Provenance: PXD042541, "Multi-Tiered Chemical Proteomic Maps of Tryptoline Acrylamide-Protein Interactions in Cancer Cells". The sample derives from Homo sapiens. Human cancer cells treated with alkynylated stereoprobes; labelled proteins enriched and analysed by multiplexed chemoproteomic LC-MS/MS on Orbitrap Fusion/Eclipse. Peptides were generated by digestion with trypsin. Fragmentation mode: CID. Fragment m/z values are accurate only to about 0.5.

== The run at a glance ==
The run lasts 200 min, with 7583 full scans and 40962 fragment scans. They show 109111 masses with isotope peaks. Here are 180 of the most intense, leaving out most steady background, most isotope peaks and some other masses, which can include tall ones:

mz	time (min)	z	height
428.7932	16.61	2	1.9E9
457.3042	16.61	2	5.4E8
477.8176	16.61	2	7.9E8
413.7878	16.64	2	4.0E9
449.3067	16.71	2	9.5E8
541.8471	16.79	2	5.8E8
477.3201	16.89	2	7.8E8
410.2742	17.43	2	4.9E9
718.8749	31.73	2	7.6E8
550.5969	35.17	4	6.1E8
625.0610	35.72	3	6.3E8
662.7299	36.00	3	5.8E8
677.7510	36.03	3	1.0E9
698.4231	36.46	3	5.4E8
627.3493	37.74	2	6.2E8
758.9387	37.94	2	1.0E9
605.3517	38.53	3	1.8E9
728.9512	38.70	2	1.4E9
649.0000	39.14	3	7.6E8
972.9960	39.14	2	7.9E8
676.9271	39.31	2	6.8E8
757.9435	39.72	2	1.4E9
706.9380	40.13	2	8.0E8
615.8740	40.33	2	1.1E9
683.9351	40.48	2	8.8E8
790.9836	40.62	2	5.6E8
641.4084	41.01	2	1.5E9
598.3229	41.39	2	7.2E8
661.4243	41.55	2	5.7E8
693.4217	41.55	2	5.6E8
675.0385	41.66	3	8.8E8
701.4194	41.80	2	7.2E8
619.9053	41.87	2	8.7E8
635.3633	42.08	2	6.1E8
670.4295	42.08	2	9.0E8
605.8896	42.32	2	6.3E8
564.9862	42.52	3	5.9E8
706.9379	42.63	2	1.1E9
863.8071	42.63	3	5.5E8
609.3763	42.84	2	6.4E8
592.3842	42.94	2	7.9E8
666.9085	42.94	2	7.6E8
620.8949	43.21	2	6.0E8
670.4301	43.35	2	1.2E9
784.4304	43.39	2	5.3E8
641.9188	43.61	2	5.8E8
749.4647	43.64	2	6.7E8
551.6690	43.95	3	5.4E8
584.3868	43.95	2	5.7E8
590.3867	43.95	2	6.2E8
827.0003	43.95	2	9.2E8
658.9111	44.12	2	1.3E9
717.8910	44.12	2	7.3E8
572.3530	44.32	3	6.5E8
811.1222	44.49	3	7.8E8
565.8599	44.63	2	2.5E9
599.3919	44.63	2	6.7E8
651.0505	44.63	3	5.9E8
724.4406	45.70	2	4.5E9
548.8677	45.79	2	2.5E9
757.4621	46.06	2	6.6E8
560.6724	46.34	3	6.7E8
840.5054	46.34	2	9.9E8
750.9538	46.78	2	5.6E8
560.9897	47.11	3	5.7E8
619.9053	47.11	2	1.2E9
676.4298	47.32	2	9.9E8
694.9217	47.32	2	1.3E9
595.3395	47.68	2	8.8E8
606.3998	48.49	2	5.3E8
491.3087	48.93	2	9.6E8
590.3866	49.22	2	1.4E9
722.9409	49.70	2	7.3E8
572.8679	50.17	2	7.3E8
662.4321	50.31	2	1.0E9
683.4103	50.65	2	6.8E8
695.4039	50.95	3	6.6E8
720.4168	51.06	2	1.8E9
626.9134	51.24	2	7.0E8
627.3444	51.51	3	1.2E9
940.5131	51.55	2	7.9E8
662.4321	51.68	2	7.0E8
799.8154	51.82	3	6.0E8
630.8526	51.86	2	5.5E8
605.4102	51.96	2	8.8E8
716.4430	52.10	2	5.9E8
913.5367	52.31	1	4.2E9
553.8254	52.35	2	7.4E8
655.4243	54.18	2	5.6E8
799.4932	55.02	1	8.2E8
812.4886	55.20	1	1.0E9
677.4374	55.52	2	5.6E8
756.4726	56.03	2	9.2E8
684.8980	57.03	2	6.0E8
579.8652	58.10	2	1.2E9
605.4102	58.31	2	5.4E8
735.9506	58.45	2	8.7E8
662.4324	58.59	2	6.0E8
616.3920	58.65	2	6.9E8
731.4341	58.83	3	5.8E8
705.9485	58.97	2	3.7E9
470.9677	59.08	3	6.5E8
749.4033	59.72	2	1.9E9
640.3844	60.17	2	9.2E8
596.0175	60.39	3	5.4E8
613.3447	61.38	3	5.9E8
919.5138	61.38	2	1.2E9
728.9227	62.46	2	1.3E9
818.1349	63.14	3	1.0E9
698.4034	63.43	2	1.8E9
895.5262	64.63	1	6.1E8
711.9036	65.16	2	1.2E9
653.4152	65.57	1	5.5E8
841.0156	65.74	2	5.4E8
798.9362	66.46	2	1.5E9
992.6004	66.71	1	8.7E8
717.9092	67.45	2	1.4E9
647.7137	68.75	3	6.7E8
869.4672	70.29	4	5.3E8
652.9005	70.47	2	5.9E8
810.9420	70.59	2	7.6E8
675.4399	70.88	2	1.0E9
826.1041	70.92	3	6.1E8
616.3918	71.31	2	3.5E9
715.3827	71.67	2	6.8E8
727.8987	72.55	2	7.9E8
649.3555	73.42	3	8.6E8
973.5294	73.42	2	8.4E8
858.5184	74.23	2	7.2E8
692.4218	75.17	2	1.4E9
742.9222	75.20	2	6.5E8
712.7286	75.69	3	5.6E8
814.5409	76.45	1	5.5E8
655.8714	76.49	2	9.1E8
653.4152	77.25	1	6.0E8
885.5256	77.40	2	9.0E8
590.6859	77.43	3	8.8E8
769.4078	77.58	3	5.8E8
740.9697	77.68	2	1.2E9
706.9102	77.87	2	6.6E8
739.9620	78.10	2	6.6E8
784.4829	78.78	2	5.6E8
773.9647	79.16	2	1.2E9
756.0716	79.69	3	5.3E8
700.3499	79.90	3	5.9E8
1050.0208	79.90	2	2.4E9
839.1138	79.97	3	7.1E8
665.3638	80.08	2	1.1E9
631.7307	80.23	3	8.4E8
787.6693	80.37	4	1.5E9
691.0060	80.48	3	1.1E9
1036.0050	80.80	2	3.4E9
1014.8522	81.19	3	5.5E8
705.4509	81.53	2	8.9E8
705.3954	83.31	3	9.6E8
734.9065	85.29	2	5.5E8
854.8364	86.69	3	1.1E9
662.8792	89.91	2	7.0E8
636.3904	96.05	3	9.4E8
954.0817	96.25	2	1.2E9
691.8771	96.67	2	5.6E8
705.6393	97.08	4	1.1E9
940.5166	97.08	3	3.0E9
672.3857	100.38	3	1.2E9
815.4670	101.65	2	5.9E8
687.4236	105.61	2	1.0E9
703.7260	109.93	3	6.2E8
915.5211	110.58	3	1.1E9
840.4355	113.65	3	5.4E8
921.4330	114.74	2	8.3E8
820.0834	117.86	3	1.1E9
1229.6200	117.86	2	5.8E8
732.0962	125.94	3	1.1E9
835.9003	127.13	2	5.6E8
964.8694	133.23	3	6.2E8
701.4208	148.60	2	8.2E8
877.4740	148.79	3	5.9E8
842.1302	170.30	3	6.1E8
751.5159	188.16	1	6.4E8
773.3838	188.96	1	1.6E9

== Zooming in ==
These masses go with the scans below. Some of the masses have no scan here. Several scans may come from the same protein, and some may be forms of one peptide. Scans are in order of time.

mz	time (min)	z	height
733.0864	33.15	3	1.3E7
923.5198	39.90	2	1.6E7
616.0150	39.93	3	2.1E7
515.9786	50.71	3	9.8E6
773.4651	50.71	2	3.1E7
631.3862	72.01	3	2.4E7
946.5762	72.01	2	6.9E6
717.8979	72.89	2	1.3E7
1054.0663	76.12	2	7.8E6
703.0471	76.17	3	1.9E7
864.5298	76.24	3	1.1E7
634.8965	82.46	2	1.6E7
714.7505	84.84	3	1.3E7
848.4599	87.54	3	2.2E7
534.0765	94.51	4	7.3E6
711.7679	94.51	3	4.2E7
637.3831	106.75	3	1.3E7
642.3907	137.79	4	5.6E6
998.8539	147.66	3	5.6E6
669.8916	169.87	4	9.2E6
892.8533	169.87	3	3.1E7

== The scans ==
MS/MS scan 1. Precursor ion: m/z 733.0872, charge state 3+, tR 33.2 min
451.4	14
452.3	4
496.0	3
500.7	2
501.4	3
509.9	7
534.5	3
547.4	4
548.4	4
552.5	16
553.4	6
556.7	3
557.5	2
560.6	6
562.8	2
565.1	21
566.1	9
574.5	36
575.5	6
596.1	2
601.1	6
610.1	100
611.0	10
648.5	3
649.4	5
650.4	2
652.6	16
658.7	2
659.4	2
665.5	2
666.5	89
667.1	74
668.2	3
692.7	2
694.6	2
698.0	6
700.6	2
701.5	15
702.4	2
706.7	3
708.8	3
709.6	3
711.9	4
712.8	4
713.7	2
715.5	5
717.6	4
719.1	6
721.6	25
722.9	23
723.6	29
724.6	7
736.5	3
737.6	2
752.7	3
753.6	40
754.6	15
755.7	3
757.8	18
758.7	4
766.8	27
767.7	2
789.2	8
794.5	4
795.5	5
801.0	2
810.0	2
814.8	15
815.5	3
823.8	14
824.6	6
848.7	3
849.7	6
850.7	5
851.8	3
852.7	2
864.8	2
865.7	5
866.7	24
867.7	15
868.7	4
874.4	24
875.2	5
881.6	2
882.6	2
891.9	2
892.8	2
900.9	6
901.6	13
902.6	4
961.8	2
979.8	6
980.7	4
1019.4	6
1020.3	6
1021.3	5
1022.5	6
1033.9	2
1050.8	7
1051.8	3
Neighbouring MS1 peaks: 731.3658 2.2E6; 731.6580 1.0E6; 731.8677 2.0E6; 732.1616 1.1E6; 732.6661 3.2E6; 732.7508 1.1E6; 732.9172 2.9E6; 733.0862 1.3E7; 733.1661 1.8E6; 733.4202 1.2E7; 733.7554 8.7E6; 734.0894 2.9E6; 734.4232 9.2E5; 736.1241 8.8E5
Peptide: (+304.21)-TVSTTSHEAILSNTK(+304.21)
Certainty: 0.99
Source protein: Nuclear factor of activated T-cells, cytoplasmic 1 (NFATC1, O95644)
Peak labels: 451.4: y1 | 452.3: y1+i | 534.5: y2-H2O | 552.5: y2 | 553.4: y2+i | 574.5: b8(2+) | 610.1: b9(2+) | 648.5: y3-H2O | 666.5: y3 | 722.9: b11(2+) | 753.6: y4 | 754.6: y4+i | 766.8: b12(2+) | 794.5: b5 | 823.8: b13(2+) | 866.7: y5 | 867.7: y5+i | 874.4: b14(2+) | 979.8: y6 | 980.7: y6+i | 1050.8: y7 | 1051.8: y7+i

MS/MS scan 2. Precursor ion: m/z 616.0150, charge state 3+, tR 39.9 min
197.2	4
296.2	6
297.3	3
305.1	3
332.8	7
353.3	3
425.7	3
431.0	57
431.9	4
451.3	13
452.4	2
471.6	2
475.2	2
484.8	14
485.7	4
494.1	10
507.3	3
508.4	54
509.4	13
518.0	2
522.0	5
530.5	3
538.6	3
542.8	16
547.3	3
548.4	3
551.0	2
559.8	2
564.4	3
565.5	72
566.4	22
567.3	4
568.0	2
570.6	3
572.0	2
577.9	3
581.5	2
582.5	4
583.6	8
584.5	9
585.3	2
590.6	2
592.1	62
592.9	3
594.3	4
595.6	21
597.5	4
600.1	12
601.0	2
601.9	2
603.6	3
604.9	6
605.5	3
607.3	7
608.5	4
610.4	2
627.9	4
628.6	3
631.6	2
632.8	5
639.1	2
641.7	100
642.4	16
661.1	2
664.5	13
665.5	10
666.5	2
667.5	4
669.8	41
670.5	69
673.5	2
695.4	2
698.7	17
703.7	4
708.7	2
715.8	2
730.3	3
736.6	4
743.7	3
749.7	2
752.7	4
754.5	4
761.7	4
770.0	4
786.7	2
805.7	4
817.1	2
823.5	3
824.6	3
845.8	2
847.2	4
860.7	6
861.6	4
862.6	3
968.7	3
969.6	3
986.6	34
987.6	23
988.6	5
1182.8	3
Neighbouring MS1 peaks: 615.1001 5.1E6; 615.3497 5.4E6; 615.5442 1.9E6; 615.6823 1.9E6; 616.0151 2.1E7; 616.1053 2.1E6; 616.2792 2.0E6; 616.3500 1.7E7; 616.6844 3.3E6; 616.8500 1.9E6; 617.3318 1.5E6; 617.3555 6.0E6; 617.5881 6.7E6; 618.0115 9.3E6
Peptide: (+304.21)-QSTDSYPVVGGK(+304.21)
Certainty: 0.99
Source protein: Nuclear factor of activated T-cells, cytoplasmic 1 (NFATC1, O95644)
Peak labels: 431.0: y6(2+) | 451.3: y1 | 452.4: y1+i | 484.8: b6-H2O(2+) | 494.1: b6(2+) | 508.4: y2 | 509.4: y2+i | 565.5: y3 | 566.4: y3+i | 592.1: b8(2+) | 641.7: b9(2+) | 664.5: y4 | 669.8: b10(2+) | 698.7: b11(2+) or y11-H2O(2+) | 823.5: b5 | 860.7: y6 | 861.6: y6+i | 986.6: b6 | 987.6: b6+i | 1182.8: b8

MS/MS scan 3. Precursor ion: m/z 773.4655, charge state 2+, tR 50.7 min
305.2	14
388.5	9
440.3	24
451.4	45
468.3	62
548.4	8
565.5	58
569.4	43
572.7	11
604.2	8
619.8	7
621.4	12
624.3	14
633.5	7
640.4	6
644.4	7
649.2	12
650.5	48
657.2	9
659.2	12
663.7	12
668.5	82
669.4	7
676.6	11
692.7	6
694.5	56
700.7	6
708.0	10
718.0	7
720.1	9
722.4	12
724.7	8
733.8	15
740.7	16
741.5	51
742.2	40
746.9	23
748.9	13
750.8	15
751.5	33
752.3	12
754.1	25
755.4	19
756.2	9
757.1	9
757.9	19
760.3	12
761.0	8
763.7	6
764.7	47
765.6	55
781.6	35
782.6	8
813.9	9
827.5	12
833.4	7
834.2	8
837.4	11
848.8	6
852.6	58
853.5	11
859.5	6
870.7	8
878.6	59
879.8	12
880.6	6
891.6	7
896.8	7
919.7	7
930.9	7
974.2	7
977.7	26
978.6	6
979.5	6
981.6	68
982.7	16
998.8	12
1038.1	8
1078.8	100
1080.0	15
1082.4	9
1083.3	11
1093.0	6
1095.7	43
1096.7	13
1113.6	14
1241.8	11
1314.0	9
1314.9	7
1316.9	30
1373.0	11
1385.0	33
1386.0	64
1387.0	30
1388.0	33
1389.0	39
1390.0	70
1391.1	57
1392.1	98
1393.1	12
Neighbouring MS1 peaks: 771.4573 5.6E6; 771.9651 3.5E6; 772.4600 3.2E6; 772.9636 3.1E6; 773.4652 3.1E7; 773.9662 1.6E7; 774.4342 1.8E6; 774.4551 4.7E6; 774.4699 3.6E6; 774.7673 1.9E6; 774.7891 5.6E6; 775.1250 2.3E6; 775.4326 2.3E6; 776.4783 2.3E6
Peptide: (+304.21)-YTVLAENK(+304.21)
Certainty: 0.99
Source protein: Splicing factor, suppressor of white-apricot homolog (SFSWAP, Q12872)
Peak labels: 440.3: a1 | 451.4: y1 | 468.3: b1 | 548.4: y2-NH3 | 565.5: y2 | 569.4: b2 | 640.4: a3 | 650.5: b3-H2O | 668.5: b3 | 669.4: b3+i | 694.5: y3 | 763.7: b4-H2O | 764.7: p-H2O(2+) | 765.6: y4 | 781.6: b4 | 782.6: b4+i | 852.6: b5 | 853.5: b5+i | 878.6: y5 | 879.8: y5+i | 977.7: y6 | 978.6: y6+i | 981.6: b6 | 982.7: b6+i | 1078.8: y7 | 1080.0: y7+i | 1095.7: b7 | 1096.7: b7+i

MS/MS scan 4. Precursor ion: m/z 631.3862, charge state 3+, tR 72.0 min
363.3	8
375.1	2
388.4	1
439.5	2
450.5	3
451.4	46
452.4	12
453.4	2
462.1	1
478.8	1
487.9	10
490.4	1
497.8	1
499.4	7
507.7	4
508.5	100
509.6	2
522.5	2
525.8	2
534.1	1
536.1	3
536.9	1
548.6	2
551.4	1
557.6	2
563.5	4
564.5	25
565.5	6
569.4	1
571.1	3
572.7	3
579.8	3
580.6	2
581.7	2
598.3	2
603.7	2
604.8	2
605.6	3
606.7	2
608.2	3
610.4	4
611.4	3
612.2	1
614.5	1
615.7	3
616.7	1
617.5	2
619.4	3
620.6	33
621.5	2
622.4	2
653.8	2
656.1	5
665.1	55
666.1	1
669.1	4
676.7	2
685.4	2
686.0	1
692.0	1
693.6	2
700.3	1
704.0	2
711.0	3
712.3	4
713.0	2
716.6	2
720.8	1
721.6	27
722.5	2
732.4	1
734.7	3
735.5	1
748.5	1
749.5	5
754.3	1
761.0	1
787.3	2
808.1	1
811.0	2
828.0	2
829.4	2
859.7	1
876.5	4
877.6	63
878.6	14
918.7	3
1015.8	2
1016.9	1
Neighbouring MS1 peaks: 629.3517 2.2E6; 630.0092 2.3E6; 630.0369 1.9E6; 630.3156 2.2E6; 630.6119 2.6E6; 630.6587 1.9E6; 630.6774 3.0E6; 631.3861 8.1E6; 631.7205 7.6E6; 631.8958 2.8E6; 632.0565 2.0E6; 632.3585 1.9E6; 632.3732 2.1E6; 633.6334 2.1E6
Peptide: (+304.21)-TTLEQPPSVALK(+304.21)
Certainty: 0.99
Source protein: Nuclear factor of activated T-cells, cytoplasmic 1 (NFATC1, O95644)
Peak labels: 451.4: y1 | 452.4: y1+i | 487.9: b6(2+) | 508.5: y7(2+) | 564.5: y2 | 565.5: y2+i | 572.7: y8(2+) | 620.6: b3 or b9-H2O(2+) | 665.1: b10(2+) | 721.6: b11(2+) | 734.7: y4 | 735.5: y4+i | 749.5: b4 | 877.6: b5 | 878.6: b5+i | 918.7: y6

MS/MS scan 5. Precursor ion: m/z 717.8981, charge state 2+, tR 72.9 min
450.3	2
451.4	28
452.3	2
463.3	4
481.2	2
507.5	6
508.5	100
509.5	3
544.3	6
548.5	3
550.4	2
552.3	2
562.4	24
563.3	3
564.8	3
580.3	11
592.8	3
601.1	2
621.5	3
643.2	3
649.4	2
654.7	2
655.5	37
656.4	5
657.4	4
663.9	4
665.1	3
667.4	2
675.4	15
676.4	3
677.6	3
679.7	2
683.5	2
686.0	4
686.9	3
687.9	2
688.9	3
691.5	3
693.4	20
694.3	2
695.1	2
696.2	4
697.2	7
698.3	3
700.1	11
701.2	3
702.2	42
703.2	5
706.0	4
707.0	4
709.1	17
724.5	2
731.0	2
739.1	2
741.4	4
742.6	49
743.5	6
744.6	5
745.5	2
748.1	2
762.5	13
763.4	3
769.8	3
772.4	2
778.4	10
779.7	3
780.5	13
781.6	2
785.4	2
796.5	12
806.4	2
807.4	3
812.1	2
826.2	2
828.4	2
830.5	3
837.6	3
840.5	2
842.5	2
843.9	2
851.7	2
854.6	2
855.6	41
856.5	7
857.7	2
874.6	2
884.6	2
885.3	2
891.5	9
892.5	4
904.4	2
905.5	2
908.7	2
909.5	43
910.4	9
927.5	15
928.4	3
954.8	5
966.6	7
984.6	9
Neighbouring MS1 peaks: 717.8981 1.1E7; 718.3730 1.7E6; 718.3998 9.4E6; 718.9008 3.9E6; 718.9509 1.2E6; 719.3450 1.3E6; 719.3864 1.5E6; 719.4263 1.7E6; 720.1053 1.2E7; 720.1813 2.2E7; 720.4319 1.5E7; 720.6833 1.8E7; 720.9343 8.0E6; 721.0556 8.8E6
Peptide: SYETVLSFGK(+304.21)
Certainty: 0.99
Source protein: Receptor expression-enhancing protein 4 (REEP4, Q9H6H4)
Peak labels: 451.4: y1 | 452.3: y1+i | 463.3: b4-H2O | 508.5: y2 | 509.5: y2+i | 562.4: b5-H2O | 563.3: b5-H2O+i | 580.3: b5 | 655.5: y3 | 656.4: y3+i | 675.4: b6-H2O | 676.4: b6-H2O+i | 693.4: b6 | 694.3: b6+i | 709.1: p-H2O(2+) | 724.5: y4-H2O | 742.6: y4 | 743.5: y4+i | 762.5: b7-H2O | 763.4: b7-H2O+i | 780.5: b7 | 781.6: b7+i | 837.6: y5-H2O | 855.6: y5 | 856.5: y5+i | 909.5: b8-H2O | 910.4: b8-H2O+i | 927.5: b8 | 928.4: b8+i | 966.6: b9-H2O | 984.6: b9

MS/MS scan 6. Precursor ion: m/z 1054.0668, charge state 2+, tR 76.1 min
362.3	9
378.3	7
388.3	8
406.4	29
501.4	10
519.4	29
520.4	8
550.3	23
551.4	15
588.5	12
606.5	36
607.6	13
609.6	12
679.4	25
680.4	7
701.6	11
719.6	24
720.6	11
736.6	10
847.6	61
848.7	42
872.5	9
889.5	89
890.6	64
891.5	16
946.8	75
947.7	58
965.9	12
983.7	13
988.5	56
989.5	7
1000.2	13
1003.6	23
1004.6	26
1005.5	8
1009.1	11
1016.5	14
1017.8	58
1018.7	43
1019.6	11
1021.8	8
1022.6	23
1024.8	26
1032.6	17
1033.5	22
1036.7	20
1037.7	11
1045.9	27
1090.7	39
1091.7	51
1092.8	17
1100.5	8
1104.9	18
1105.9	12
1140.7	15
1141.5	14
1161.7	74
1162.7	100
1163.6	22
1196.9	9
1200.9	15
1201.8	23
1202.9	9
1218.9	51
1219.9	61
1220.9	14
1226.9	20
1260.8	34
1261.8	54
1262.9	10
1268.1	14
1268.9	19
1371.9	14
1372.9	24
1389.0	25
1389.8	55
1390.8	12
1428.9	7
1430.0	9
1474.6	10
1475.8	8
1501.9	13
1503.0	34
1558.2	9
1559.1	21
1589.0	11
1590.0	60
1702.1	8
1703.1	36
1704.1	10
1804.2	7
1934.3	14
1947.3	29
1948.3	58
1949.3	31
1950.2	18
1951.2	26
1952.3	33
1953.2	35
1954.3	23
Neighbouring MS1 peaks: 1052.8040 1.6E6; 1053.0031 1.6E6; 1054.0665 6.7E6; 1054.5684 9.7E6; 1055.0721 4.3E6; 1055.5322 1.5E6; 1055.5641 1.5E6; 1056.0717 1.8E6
Peptide: (+304.21)-TLSLQVASNPIEC(+57.02)SQR
Certainty: 0.99
Source protein: Nuclear factor of activated T-cells, cytoplasmic 1 (NFATC1, O95644)
Peak labels: 378.3: a1 | 406.4: b1 | 501.4: b2-H2O | 519.4: b2 | 520.4: b2+i | 550.3: y4 | 588.5: b3-H2O | 606.5: b3 | 607.6: b3+i | 679.4: y5 | 680.4: y5+i | 701.6: b4-H2O | 719.6: b4 | 720.6: b4+i | 847.6: b5 | 848.7: b5+i | 889.5: y7 | 890.6: y7+i | 946.8: b6 | 947.7: b6+i | 1003.6: y8 | 1017.8: b7 | 1018.7: b7+i | 1090.7: y9 | 1104.9: b8 | 1105.9: b8+i | 1161.7: y10 | 1200.9: b9-H2O | 1201.8: b9-NH3 | 1202.9: b9-NH3+i | 1218.9: b9 | 1260.8: y11 | 1428.9: b11 | 1501.9: y13 | 1589.0: y14 | 1702.1: y15

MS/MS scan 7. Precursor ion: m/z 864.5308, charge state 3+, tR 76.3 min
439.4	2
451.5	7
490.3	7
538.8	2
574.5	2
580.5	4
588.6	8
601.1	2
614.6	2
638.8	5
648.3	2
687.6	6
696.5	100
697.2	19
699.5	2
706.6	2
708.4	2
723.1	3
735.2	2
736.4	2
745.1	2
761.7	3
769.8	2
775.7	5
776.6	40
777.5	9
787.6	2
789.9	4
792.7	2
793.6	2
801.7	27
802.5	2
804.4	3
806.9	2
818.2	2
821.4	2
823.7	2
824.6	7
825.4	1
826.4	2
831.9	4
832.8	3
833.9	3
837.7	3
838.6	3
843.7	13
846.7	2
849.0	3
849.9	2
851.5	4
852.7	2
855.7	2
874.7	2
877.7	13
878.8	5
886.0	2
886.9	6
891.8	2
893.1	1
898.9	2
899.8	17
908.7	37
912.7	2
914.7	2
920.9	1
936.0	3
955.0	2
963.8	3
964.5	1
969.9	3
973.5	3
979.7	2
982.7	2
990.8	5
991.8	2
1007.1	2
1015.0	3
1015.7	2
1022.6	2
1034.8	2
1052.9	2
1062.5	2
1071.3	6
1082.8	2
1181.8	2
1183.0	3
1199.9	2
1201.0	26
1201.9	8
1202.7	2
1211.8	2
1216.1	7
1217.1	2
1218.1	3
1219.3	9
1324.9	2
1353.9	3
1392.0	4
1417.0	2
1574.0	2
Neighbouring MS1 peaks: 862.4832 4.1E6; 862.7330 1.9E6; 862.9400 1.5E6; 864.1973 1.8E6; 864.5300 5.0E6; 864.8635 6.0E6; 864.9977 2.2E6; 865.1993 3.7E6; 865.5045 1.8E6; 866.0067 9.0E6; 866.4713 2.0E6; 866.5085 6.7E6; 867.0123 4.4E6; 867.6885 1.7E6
Peptide: (+304.21)-NK(+304.21)QPVTDPLLTPVEK(+304.21)
Certainty: 0.99
Source protein: U3 small nucleolar RNA-associated protein 14 homolog A (UTP14A, Q9BVJ6)
Peak labels: 451.5: y1 | 580.5: y2 | 588.6: b5(2+) | 601.1: y8(2+) | 696.5: b7(2+) | 745.1: b8(2+) | 776.6: y4 | 777.5: y4+i | 801.7: b9(2+) | 823.7: a2 | 877.7: y5 | 878.8: y5+i | 899.8: b11-H2O(2+) | 908.7: b11(2+) | 990.8: y6 | 991.8: y6+i | 1071.3: b14(2+) | 1201.0: y8 | 1201.9: y8+i | 1392.0: b7 | 1417.0: y10

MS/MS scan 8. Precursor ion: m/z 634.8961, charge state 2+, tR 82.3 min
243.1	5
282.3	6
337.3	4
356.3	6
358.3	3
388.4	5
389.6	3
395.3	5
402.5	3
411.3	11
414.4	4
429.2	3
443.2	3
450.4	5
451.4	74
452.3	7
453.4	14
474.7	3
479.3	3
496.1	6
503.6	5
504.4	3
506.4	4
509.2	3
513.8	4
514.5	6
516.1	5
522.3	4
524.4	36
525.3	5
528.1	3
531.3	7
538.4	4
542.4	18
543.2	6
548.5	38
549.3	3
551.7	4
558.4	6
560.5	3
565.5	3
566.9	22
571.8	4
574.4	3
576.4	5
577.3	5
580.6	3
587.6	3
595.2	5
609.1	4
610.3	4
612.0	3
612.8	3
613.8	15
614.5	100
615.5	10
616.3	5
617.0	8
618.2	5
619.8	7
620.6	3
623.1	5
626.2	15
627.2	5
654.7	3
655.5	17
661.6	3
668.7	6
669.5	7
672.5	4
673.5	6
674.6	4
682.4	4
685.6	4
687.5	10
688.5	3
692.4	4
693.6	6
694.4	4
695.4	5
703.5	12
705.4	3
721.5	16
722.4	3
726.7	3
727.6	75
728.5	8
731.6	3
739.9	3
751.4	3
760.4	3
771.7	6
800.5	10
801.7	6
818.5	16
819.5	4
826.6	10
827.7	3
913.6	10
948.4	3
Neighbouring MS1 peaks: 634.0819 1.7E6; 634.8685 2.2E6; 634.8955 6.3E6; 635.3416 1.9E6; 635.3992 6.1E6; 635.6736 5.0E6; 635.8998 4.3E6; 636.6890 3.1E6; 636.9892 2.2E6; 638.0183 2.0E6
Peptide: LELSVLYK(+304.21)
Certainty: 0.99
Source protein: Ubiquitin thioesterase OTUB1 (OTUB1, Q96FW1)
Peak labels: 243.1: b2 | 356.3: b3 | 451.4: y1 | 452.3: y1+i | 524.4: b5-H2O | 525.3: b5-H2O+i | 542.4: b5 | 614.5: y2 | 615.5: y2+i | 626.2: p-H2O(2+) | 655.5: b6 | 727.6: y3 | 728.5: y3+i | 800.5: b7-H2O | 818.5: b7 | 819.5: b7+i | 826.6: y4 | 827.7: y4+i | 913.6: y5

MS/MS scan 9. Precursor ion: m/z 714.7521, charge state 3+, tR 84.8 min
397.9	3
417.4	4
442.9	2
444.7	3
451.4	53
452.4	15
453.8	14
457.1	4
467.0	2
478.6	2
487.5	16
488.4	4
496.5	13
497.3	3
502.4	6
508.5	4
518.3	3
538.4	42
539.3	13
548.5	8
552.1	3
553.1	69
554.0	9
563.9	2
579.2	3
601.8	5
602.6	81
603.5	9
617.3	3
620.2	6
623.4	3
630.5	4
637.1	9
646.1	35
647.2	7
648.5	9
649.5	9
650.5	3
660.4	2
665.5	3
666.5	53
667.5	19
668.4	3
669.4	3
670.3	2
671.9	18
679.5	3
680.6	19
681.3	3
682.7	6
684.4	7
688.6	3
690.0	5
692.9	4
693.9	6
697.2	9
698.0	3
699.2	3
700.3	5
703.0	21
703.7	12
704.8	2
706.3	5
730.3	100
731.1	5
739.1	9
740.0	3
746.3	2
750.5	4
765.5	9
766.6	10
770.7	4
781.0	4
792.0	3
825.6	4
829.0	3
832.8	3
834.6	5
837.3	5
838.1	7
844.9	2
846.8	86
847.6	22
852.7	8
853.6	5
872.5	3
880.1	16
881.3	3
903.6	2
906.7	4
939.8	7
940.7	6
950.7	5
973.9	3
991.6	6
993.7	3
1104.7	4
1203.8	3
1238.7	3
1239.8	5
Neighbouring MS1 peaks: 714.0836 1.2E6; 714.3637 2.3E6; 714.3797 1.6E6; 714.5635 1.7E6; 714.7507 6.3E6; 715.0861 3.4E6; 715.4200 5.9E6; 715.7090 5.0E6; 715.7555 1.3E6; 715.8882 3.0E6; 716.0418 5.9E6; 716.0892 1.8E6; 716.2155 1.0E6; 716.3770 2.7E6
Peptide: (+304.21)-EAQISSAIVSSVQSK(+304.21)
Certainty: 0.99
Source protein: Splicing factor, suppressor of white-apricot homolog (SFSWAP, Q12872)
Peak labels: 451.4: y1 | 452.4: y1+i | 487.5: b7-H2O(2+) or b2-H2O | 496.5: b7(2+) | 538.4: y2 | 539.3: y2+i | 553.1: b8(2+) | 602.6: b9(2+) | 637.1: b10-H2O(2+) | 646.1: b10(2+) | 648.5: y3-H2O | 649.5: y3-NH3 | 650.5: y3-NH3+i | 666.5: y3 | 667.5: y3+i | 680.6: b11-H2O(2+) | 730.3: b12-H2O(2+) | 739.1: b12(2+) | 765.5: y4 | 846.8: b14(2+) | 852.7: y5 | 853.6: y5+i | 939.8: y6 | 991.6: b7 | 1104.7: b8 | 1203.8: b9

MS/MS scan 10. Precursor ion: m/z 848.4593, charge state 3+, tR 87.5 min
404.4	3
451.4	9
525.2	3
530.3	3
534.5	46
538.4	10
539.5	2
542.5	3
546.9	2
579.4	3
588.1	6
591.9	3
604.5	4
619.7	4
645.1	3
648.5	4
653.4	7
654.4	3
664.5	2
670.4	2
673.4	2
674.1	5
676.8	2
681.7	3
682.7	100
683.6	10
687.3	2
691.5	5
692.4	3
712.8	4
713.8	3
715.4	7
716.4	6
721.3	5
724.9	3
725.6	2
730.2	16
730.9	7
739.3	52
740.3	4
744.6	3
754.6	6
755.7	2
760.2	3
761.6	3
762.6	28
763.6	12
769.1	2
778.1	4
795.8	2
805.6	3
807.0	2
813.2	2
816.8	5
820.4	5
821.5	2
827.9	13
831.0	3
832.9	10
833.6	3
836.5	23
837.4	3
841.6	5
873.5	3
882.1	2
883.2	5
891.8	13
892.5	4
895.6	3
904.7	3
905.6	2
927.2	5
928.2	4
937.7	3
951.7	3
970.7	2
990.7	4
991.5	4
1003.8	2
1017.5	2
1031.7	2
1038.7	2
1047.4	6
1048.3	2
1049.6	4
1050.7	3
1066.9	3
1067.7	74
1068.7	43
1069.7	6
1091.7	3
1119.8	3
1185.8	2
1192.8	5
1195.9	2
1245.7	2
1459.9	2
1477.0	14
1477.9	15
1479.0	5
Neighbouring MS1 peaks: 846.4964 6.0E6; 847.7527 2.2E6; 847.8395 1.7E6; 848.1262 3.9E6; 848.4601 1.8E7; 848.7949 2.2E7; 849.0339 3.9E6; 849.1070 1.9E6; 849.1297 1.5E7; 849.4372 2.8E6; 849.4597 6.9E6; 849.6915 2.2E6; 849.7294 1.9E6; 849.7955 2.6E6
Peptide: (+304.21)-VSLSAPMTTNGLPESTDSK(+304.21)
Certainty: 0.99
Source protein: Serine/threonine-protein phosphatase 4 regulatory subunit 2 (PPP4R2, Q9NY27)
Peak labels: 404.4: b1 | 451.4: y1 | 534.5: y7(2+) | 538.4: y2 | 539.5: y2+i | 604.5: b3 | 653.4: y3 | 654.4: y3+i | 682.7: b11(2+) | 691.5: b4 | 730.2: b12-H2O(2+) | 739.3: b12(2+) | 744.6: b5-H2O | 762.6: b5 | 763.6: b5+i | 841.6: y5 | 891.8: y14(2+) | 990.7: b7 | 1049.6: y7-H2O | 1067.7: y7 | 1068.7: y7+i | 1091.7: b8 | 1192.8: b9 | 1477.0: b12 | 1477.9: b12+i

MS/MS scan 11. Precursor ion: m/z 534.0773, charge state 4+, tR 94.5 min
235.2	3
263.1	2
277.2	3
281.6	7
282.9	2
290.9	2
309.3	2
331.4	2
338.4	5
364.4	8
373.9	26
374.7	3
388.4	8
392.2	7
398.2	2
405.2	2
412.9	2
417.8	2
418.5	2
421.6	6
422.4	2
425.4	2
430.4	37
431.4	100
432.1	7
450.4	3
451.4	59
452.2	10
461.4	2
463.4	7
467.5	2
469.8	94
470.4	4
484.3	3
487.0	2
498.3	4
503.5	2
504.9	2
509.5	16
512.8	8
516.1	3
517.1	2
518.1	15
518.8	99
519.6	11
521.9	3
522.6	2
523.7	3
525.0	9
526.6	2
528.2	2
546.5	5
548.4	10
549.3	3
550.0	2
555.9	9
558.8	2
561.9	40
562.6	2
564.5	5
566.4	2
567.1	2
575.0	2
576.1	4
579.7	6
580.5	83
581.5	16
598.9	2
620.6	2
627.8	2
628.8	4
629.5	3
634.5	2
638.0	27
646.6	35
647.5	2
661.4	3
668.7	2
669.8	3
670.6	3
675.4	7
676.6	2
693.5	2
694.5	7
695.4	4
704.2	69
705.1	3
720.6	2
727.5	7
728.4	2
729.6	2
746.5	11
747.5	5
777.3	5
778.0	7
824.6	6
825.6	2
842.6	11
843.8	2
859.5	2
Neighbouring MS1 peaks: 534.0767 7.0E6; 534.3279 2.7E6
Peptide: (+304.21)-LQEALK(+304.21)DFEK(+304.21)
Certainty: 0.99
Source protein: Serine/threonine-protein phosphatase 4 regulatory subunit 2 (PPP4R2, Q9NY27)
Peak labels: 364.4: y3(2+) | 373.9: b4(2+) | 418.5: b1 | 430.4: b5(2+) | 451.4: y1 | 452.2: y1+i | 546.5: b2 | 580.5: y2 | 581.5: y2+i | 646.6: b6(2+) | 675.4: b3 | 676.6: b3+i | 704.2: b7(2+) | 727.5: y3 | 746.5: b4 | 747.5: b4+i | 842.6: y4

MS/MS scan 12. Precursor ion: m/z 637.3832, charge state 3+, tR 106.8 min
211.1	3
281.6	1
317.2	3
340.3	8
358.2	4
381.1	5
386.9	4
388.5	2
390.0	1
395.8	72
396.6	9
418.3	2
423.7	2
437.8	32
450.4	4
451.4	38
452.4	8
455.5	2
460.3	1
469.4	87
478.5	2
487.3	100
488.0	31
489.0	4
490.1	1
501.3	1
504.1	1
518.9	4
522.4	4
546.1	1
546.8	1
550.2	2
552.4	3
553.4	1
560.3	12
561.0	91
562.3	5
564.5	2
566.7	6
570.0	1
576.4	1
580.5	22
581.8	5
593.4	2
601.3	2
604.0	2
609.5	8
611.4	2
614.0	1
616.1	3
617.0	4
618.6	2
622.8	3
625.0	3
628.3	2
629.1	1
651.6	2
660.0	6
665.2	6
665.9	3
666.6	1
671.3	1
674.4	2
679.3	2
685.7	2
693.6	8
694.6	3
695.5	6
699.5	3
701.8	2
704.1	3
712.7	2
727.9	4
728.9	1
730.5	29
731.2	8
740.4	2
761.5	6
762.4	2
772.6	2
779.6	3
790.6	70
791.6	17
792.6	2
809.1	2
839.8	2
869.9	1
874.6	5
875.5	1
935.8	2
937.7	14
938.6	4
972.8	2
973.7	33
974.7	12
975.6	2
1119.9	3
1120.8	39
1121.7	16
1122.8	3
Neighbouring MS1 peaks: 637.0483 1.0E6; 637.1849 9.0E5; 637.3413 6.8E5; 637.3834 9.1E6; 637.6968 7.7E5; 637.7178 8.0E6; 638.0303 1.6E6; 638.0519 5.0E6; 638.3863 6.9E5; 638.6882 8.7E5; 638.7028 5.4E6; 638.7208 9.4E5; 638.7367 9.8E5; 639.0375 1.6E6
Peptide: (+304.21)-QAEQLVFPLEK(+304.21)
Certainty: 0.99
Source protein: U3 small nucleolar RNA-associated protein 14 homolog A (UTP14A, Q9BVJ6)
Peak labels: 395.8: y4(2+) | 437.8: b5(2+) | 451.4: y1 | 452.4: y1+i | 469.4: y5(2+) | 487.3: b6(2+) | 518.9: y6(2+) | 561.0: b7(2+) | 580.5: y2 | 609.5: b8(2+) | 693.6: y3 | 694.6: y3+i | 704.1: y9(2+) | 730.5: b10(2+) | 761.5: b4 | 762.4: b4+i | 772.6: y4-H2O | 790.6: y4 | 791.6: y4+i | 874.6: b5 | 875.5: b5+i | 937.7: y5 | 938.6: y5+i | 973.7: b6 | 974.7: b6+i | 1120.8: b7 | 1121.7: b7+i

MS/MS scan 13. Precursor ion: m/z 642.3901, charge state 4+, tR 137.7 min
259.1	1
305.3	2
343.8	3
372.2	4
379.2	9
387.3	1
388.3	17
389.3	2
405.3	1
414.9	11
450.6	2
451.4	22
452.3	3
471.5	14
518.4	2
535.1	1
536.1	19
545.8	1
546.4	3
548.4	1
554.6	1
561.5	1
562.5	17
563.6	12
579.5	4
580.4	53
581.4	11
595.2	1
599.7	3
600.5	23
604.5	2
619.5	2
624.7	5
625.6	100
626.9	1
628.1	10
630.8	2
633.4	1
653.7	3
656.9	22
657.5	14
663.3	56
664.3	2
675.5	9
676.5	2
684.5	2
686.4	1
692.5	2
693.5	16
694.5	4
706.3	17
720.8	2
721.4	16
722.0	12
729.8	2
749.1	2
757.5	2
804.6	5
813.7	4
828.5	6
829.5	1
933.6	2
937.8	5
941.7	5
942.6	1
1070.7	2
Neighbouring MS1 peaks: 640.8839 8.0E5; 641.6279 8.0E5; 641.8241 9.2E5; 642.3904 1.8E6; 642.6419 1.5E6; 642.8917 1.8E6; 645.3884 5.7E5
Peptide: (+304.21)-VNPAAALEELEK(+304.21)IEK(+304.21)
Certainty: 0.99
Source protein: U3 small nucleolar RNA-associated protein 14 homolog A (UTP14A, Q9BVJ6)
Peak labels: 379.2: b5(2+) | 414.9: b6(2+) | 451.4: y1 | 452.3: y1+i | 471.5: b7(2+) | 536.1: b8(2+) | 562.5: y2-H2O | 580.4: y2 | 581.4: y2+i | 600.5: b9(2+) | 628.1: y5(2+) or y11(3+) | 656.9: b10(2+) | 675.5: y3-H2O | 684.5: y6(2+) | 693.5: y3 | 694.5: y3+i | 721.4: b11(2+) | 749.1: y7(2+) | 757.5: b5 | 804.6: y8-H2O(2+) | 813.7: y8(2+) | 828.5: b6 | 829.5: b6+i | 937.8: b12(2+) | 941.7: b7 | 942.6: b7+i | 1070.7: b8

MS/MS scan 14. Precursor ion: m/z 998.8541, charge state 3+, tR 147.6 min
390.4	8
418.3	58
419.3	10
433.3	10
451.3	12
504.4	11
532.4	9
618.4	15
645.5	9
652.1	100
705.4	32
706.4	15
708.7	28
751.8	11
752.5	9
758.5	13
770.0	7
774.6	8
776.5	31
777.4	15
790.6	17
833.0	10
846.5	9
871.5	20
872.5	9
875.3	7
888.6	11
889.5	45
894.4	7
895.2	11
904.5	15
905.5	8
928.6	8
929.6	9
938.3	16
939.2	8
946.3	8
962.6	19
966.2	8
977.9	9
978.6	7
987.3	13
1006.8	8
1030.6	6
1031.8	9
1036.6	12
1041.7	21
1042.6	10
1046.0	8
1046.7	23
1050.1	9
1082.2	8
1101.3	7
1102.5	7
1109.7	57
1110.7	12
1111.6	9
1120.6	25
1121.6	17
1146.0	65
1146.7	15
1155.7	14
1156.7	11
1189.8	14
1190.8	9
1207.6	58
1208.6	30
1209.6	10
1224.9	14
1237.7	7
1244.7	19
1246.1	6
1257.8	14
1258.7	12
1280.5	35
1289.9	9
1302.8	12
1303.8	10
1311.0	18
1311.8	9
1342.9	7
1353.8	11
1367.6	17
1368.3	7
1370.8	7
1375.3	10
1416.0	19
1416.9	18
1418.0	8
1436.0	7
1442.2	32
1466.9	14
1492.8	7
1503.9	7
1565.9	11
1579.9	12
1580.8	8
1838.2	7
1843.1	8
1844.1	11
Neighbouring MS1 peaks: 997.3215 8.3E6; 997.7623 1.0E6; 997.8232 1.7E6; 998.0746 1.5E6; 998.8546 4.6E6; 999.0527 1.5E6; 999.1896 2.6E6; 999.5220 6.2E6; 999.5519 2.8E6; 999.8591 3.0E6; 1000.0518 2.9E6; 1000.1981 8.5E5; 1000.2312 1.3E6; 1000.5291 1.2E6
Peptide: (+304.21)-IPENLGLNFISGDISDTQASNELSR
Certainty: 0.99
Source protein: Histone-lysine N-methyltransferase, H3 lysine-36 specific (NSD1, Q96L73)
Peak labels: 390.4: a1 | 418.3: b1 | 419.3: b1+i | 504.4: y4 | 618.4: y5 | 652.1: b9(2+) or y12-H2O(2+) | 705.4: y6 | 706.4: y6+i | 758.5: b4 | 776.5: y7 | 777.4: y7+i | 790.6: y15(2+) | 871.5: b5 | 872.5: b5+i | 904.5: y8 | 905.5: y8+i | 928.6: b6 | 938.3: b15(2+) | 1041.7: b7 | 1042.6: b7+i | 1046.0: b17(2+) | 1101.3: b18-H2O(2+) | 1120.6: y10 | 1121.6: y10+i | 1146.0: b19(2+) | 1155.7: b8 | 1156.7: b8+i | 1207.6: y11 | 1208.6: y11+i | 1246.1: b21(2+) | 1302.8: b9 | 1303.8: b9+i | 1311.0: b22(2+) | 1367.6: b23(2+) | 1416.0: b10 | 1416.9: b10+i | 1492.8: y14 | 1579.9: y15 | 1580.8: y15+i

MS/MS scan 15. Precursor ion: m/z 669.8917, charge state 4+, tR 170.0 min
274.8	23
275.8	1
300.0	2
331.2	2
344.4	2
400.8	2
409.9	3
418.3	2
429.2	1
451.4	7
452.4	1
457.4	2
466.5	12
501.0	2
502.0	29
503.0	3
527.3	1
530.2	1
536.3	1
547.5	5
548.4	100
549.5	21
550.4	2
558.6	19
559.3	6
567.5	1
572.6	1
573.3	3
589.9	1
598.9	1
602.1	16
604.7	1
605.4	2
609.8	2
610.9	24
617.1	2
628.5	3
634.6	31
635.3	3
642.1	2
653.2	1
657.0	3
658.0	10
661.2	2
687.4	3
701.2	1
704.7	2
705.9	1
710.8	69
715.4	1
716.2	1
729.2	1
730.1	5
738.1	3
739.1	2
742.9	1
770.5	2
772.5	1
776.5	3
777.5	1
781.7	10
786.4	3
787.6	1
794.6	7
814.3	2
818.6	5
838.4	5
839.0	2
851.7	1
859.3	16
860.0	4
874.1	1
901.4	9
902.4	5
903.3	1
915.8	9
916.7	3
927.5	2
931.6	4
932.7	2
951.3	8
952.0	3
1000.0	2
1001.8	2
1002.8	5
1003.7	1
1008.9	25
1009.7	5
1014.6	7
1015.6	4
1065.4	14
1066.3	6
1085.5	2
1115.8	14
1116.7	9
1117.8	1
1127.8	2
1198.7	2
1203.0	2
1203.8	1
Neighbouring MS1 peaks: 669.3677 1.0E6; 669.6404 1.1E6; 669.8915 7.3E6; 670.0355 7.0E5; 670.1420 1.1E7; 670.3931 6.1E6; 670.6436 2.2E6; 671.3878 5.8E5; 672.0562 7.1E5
Peptide: (+304.21)-LAESLLALSQQEELADLPK(+304.21)
Certainty: 0.99
Source protein: U3 small nucleolar RNA-associated protein 14 homolog A (UTP14A, Q9BVJ6)
Peak labels: 274.8: y2(2+) | 451.4: y1 | 452.4: y1+i | 466.5: b6(2+) | 502.0: b7(2+) | 548.4: y2 | 549.5: y2+i | 558.6: b8(2+) | 602.1: b9(2+) | 657.0: b10-H2O(2+) | 738.1: y10(2+) | 776.5: y4 | 777.5: y4+i | 781.7: y11(2+) | 794.6: b12(2+) | 818.6: b5 | 859.3: b13(2+) | 915.8: b14(2+) | 931.6: b6 | 932.7: b6+i | 951.3: b15(2+) | 1002.8: b7 | 1003.7: b7+i | 1008.9: b16(2+) | 1065.4: b17(2+) | 1115.8: b8 | 1116.7: b8+i

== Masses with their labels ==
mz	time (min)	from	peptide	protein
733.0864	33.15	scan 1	(+304.21)-TVSTTSHEAILSNTK(+304.21)	NFATC1
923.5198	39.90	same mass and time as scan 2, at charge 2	(+304.21)-QSTDSYPVVGGK(+304.21)	NFATC1
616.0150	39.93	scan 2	(+304.21)-QSTDSYPVVGGK(+304.21)	NFATC1
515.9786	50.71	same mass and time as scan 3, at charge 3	(+304.21)-YTVLAENK(+304.21)	SFSWAP
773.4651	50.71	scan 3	(+304.21)-YTVLAENK(+304.21)	SFSWAP
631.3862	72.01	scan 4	(+304.21)-TTLEQPPSVALK(+304.21)	NFATC1
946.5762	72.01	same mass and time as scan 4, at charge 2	(+304.21)-TTLEQPPSVALK(+304.21)	NFATC1
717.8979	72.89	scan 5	SYETVLSFGK(+304.21)	REEP4
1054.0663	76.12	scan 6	(+304.21)-TLSLQVASNPIEC(+57.02)SQR	NFATC1
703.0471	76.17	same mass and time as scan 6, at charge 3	(+304.21)-TLSLQVASNPIEC(+57.02)SQR	NFATC1
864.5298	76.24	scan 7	(+304.21)-NK(+304.21)QPVTDPLLTPVEK(+304.21)	UTP14A
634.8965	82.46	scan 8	LELSVLYK(+304.21)	OTUB1
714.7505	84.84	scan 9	(+304.21)-EAQISSAIVSSVQSK(+304.21)	SFSWAP
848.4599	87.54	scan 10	(+304.21)-VSLSAPMTTNGLPESTDSK(+304.21)	PPP4R2
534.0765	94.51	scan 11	(+304.21)-LQEALK(+304.21)DFEK(+304.21)	PPP4R2
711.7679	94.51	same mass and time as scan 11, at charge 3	(+304.21)-LQEALK(+304.21)DFEK(+304.21)	PPP4R2
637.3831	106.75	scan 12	(+304.21)-QAEQLVFPLEK(+304.21)	UTP14A
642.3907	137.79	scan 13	(+304.21)-VNPAAALEELEK(+304.21)IEK(+304.21)	UTP14A
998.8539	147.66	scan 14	(+304.21)-IPENLGLNFISGDISDTQASNELSR	NSD1
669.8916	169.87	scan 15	(+304.21)-LAESLLALSQQEELADLPK(+304.21)	UTP14A
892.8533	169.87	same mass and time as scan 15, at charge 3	(+304.21)-LAESLLALSQQEELADLPK(+304.21)	UTP14A

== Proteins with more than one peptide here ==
- Scans 1, 2, 4 and 6: 4 peptides of Nuclear factor of activated T-cells, cytoplasmic 1 (NFATC1, O95644). These scans cover residues 338-349, 501-515, 575-590 and 601-612 of its 943 residues.
- Scans 3 and 9: 2 peptides of Splicing factor, suppressor of white-apricot homolog (SFSWAP, Q12872). These scans cover residues 265-272 and 913-927 of its 951 residues.
- Scans 7, 12, 13 and 15: 4 peptides of U3 small nucleolar RNA-associated protein 14 homolog A (UTP14A, Q9BVJ6). These scans cover residues 6-24, 153-163, 195-209 and 274-288 of its 771 residues.
- Scans 10 and 11: 2 peptides of Serine/threonine-protein phosphatase 4 regulatory subunit 2 (PPP4R2, Q9NY27). These scans cover residues 6-15 and 182-200 of its 417 residues.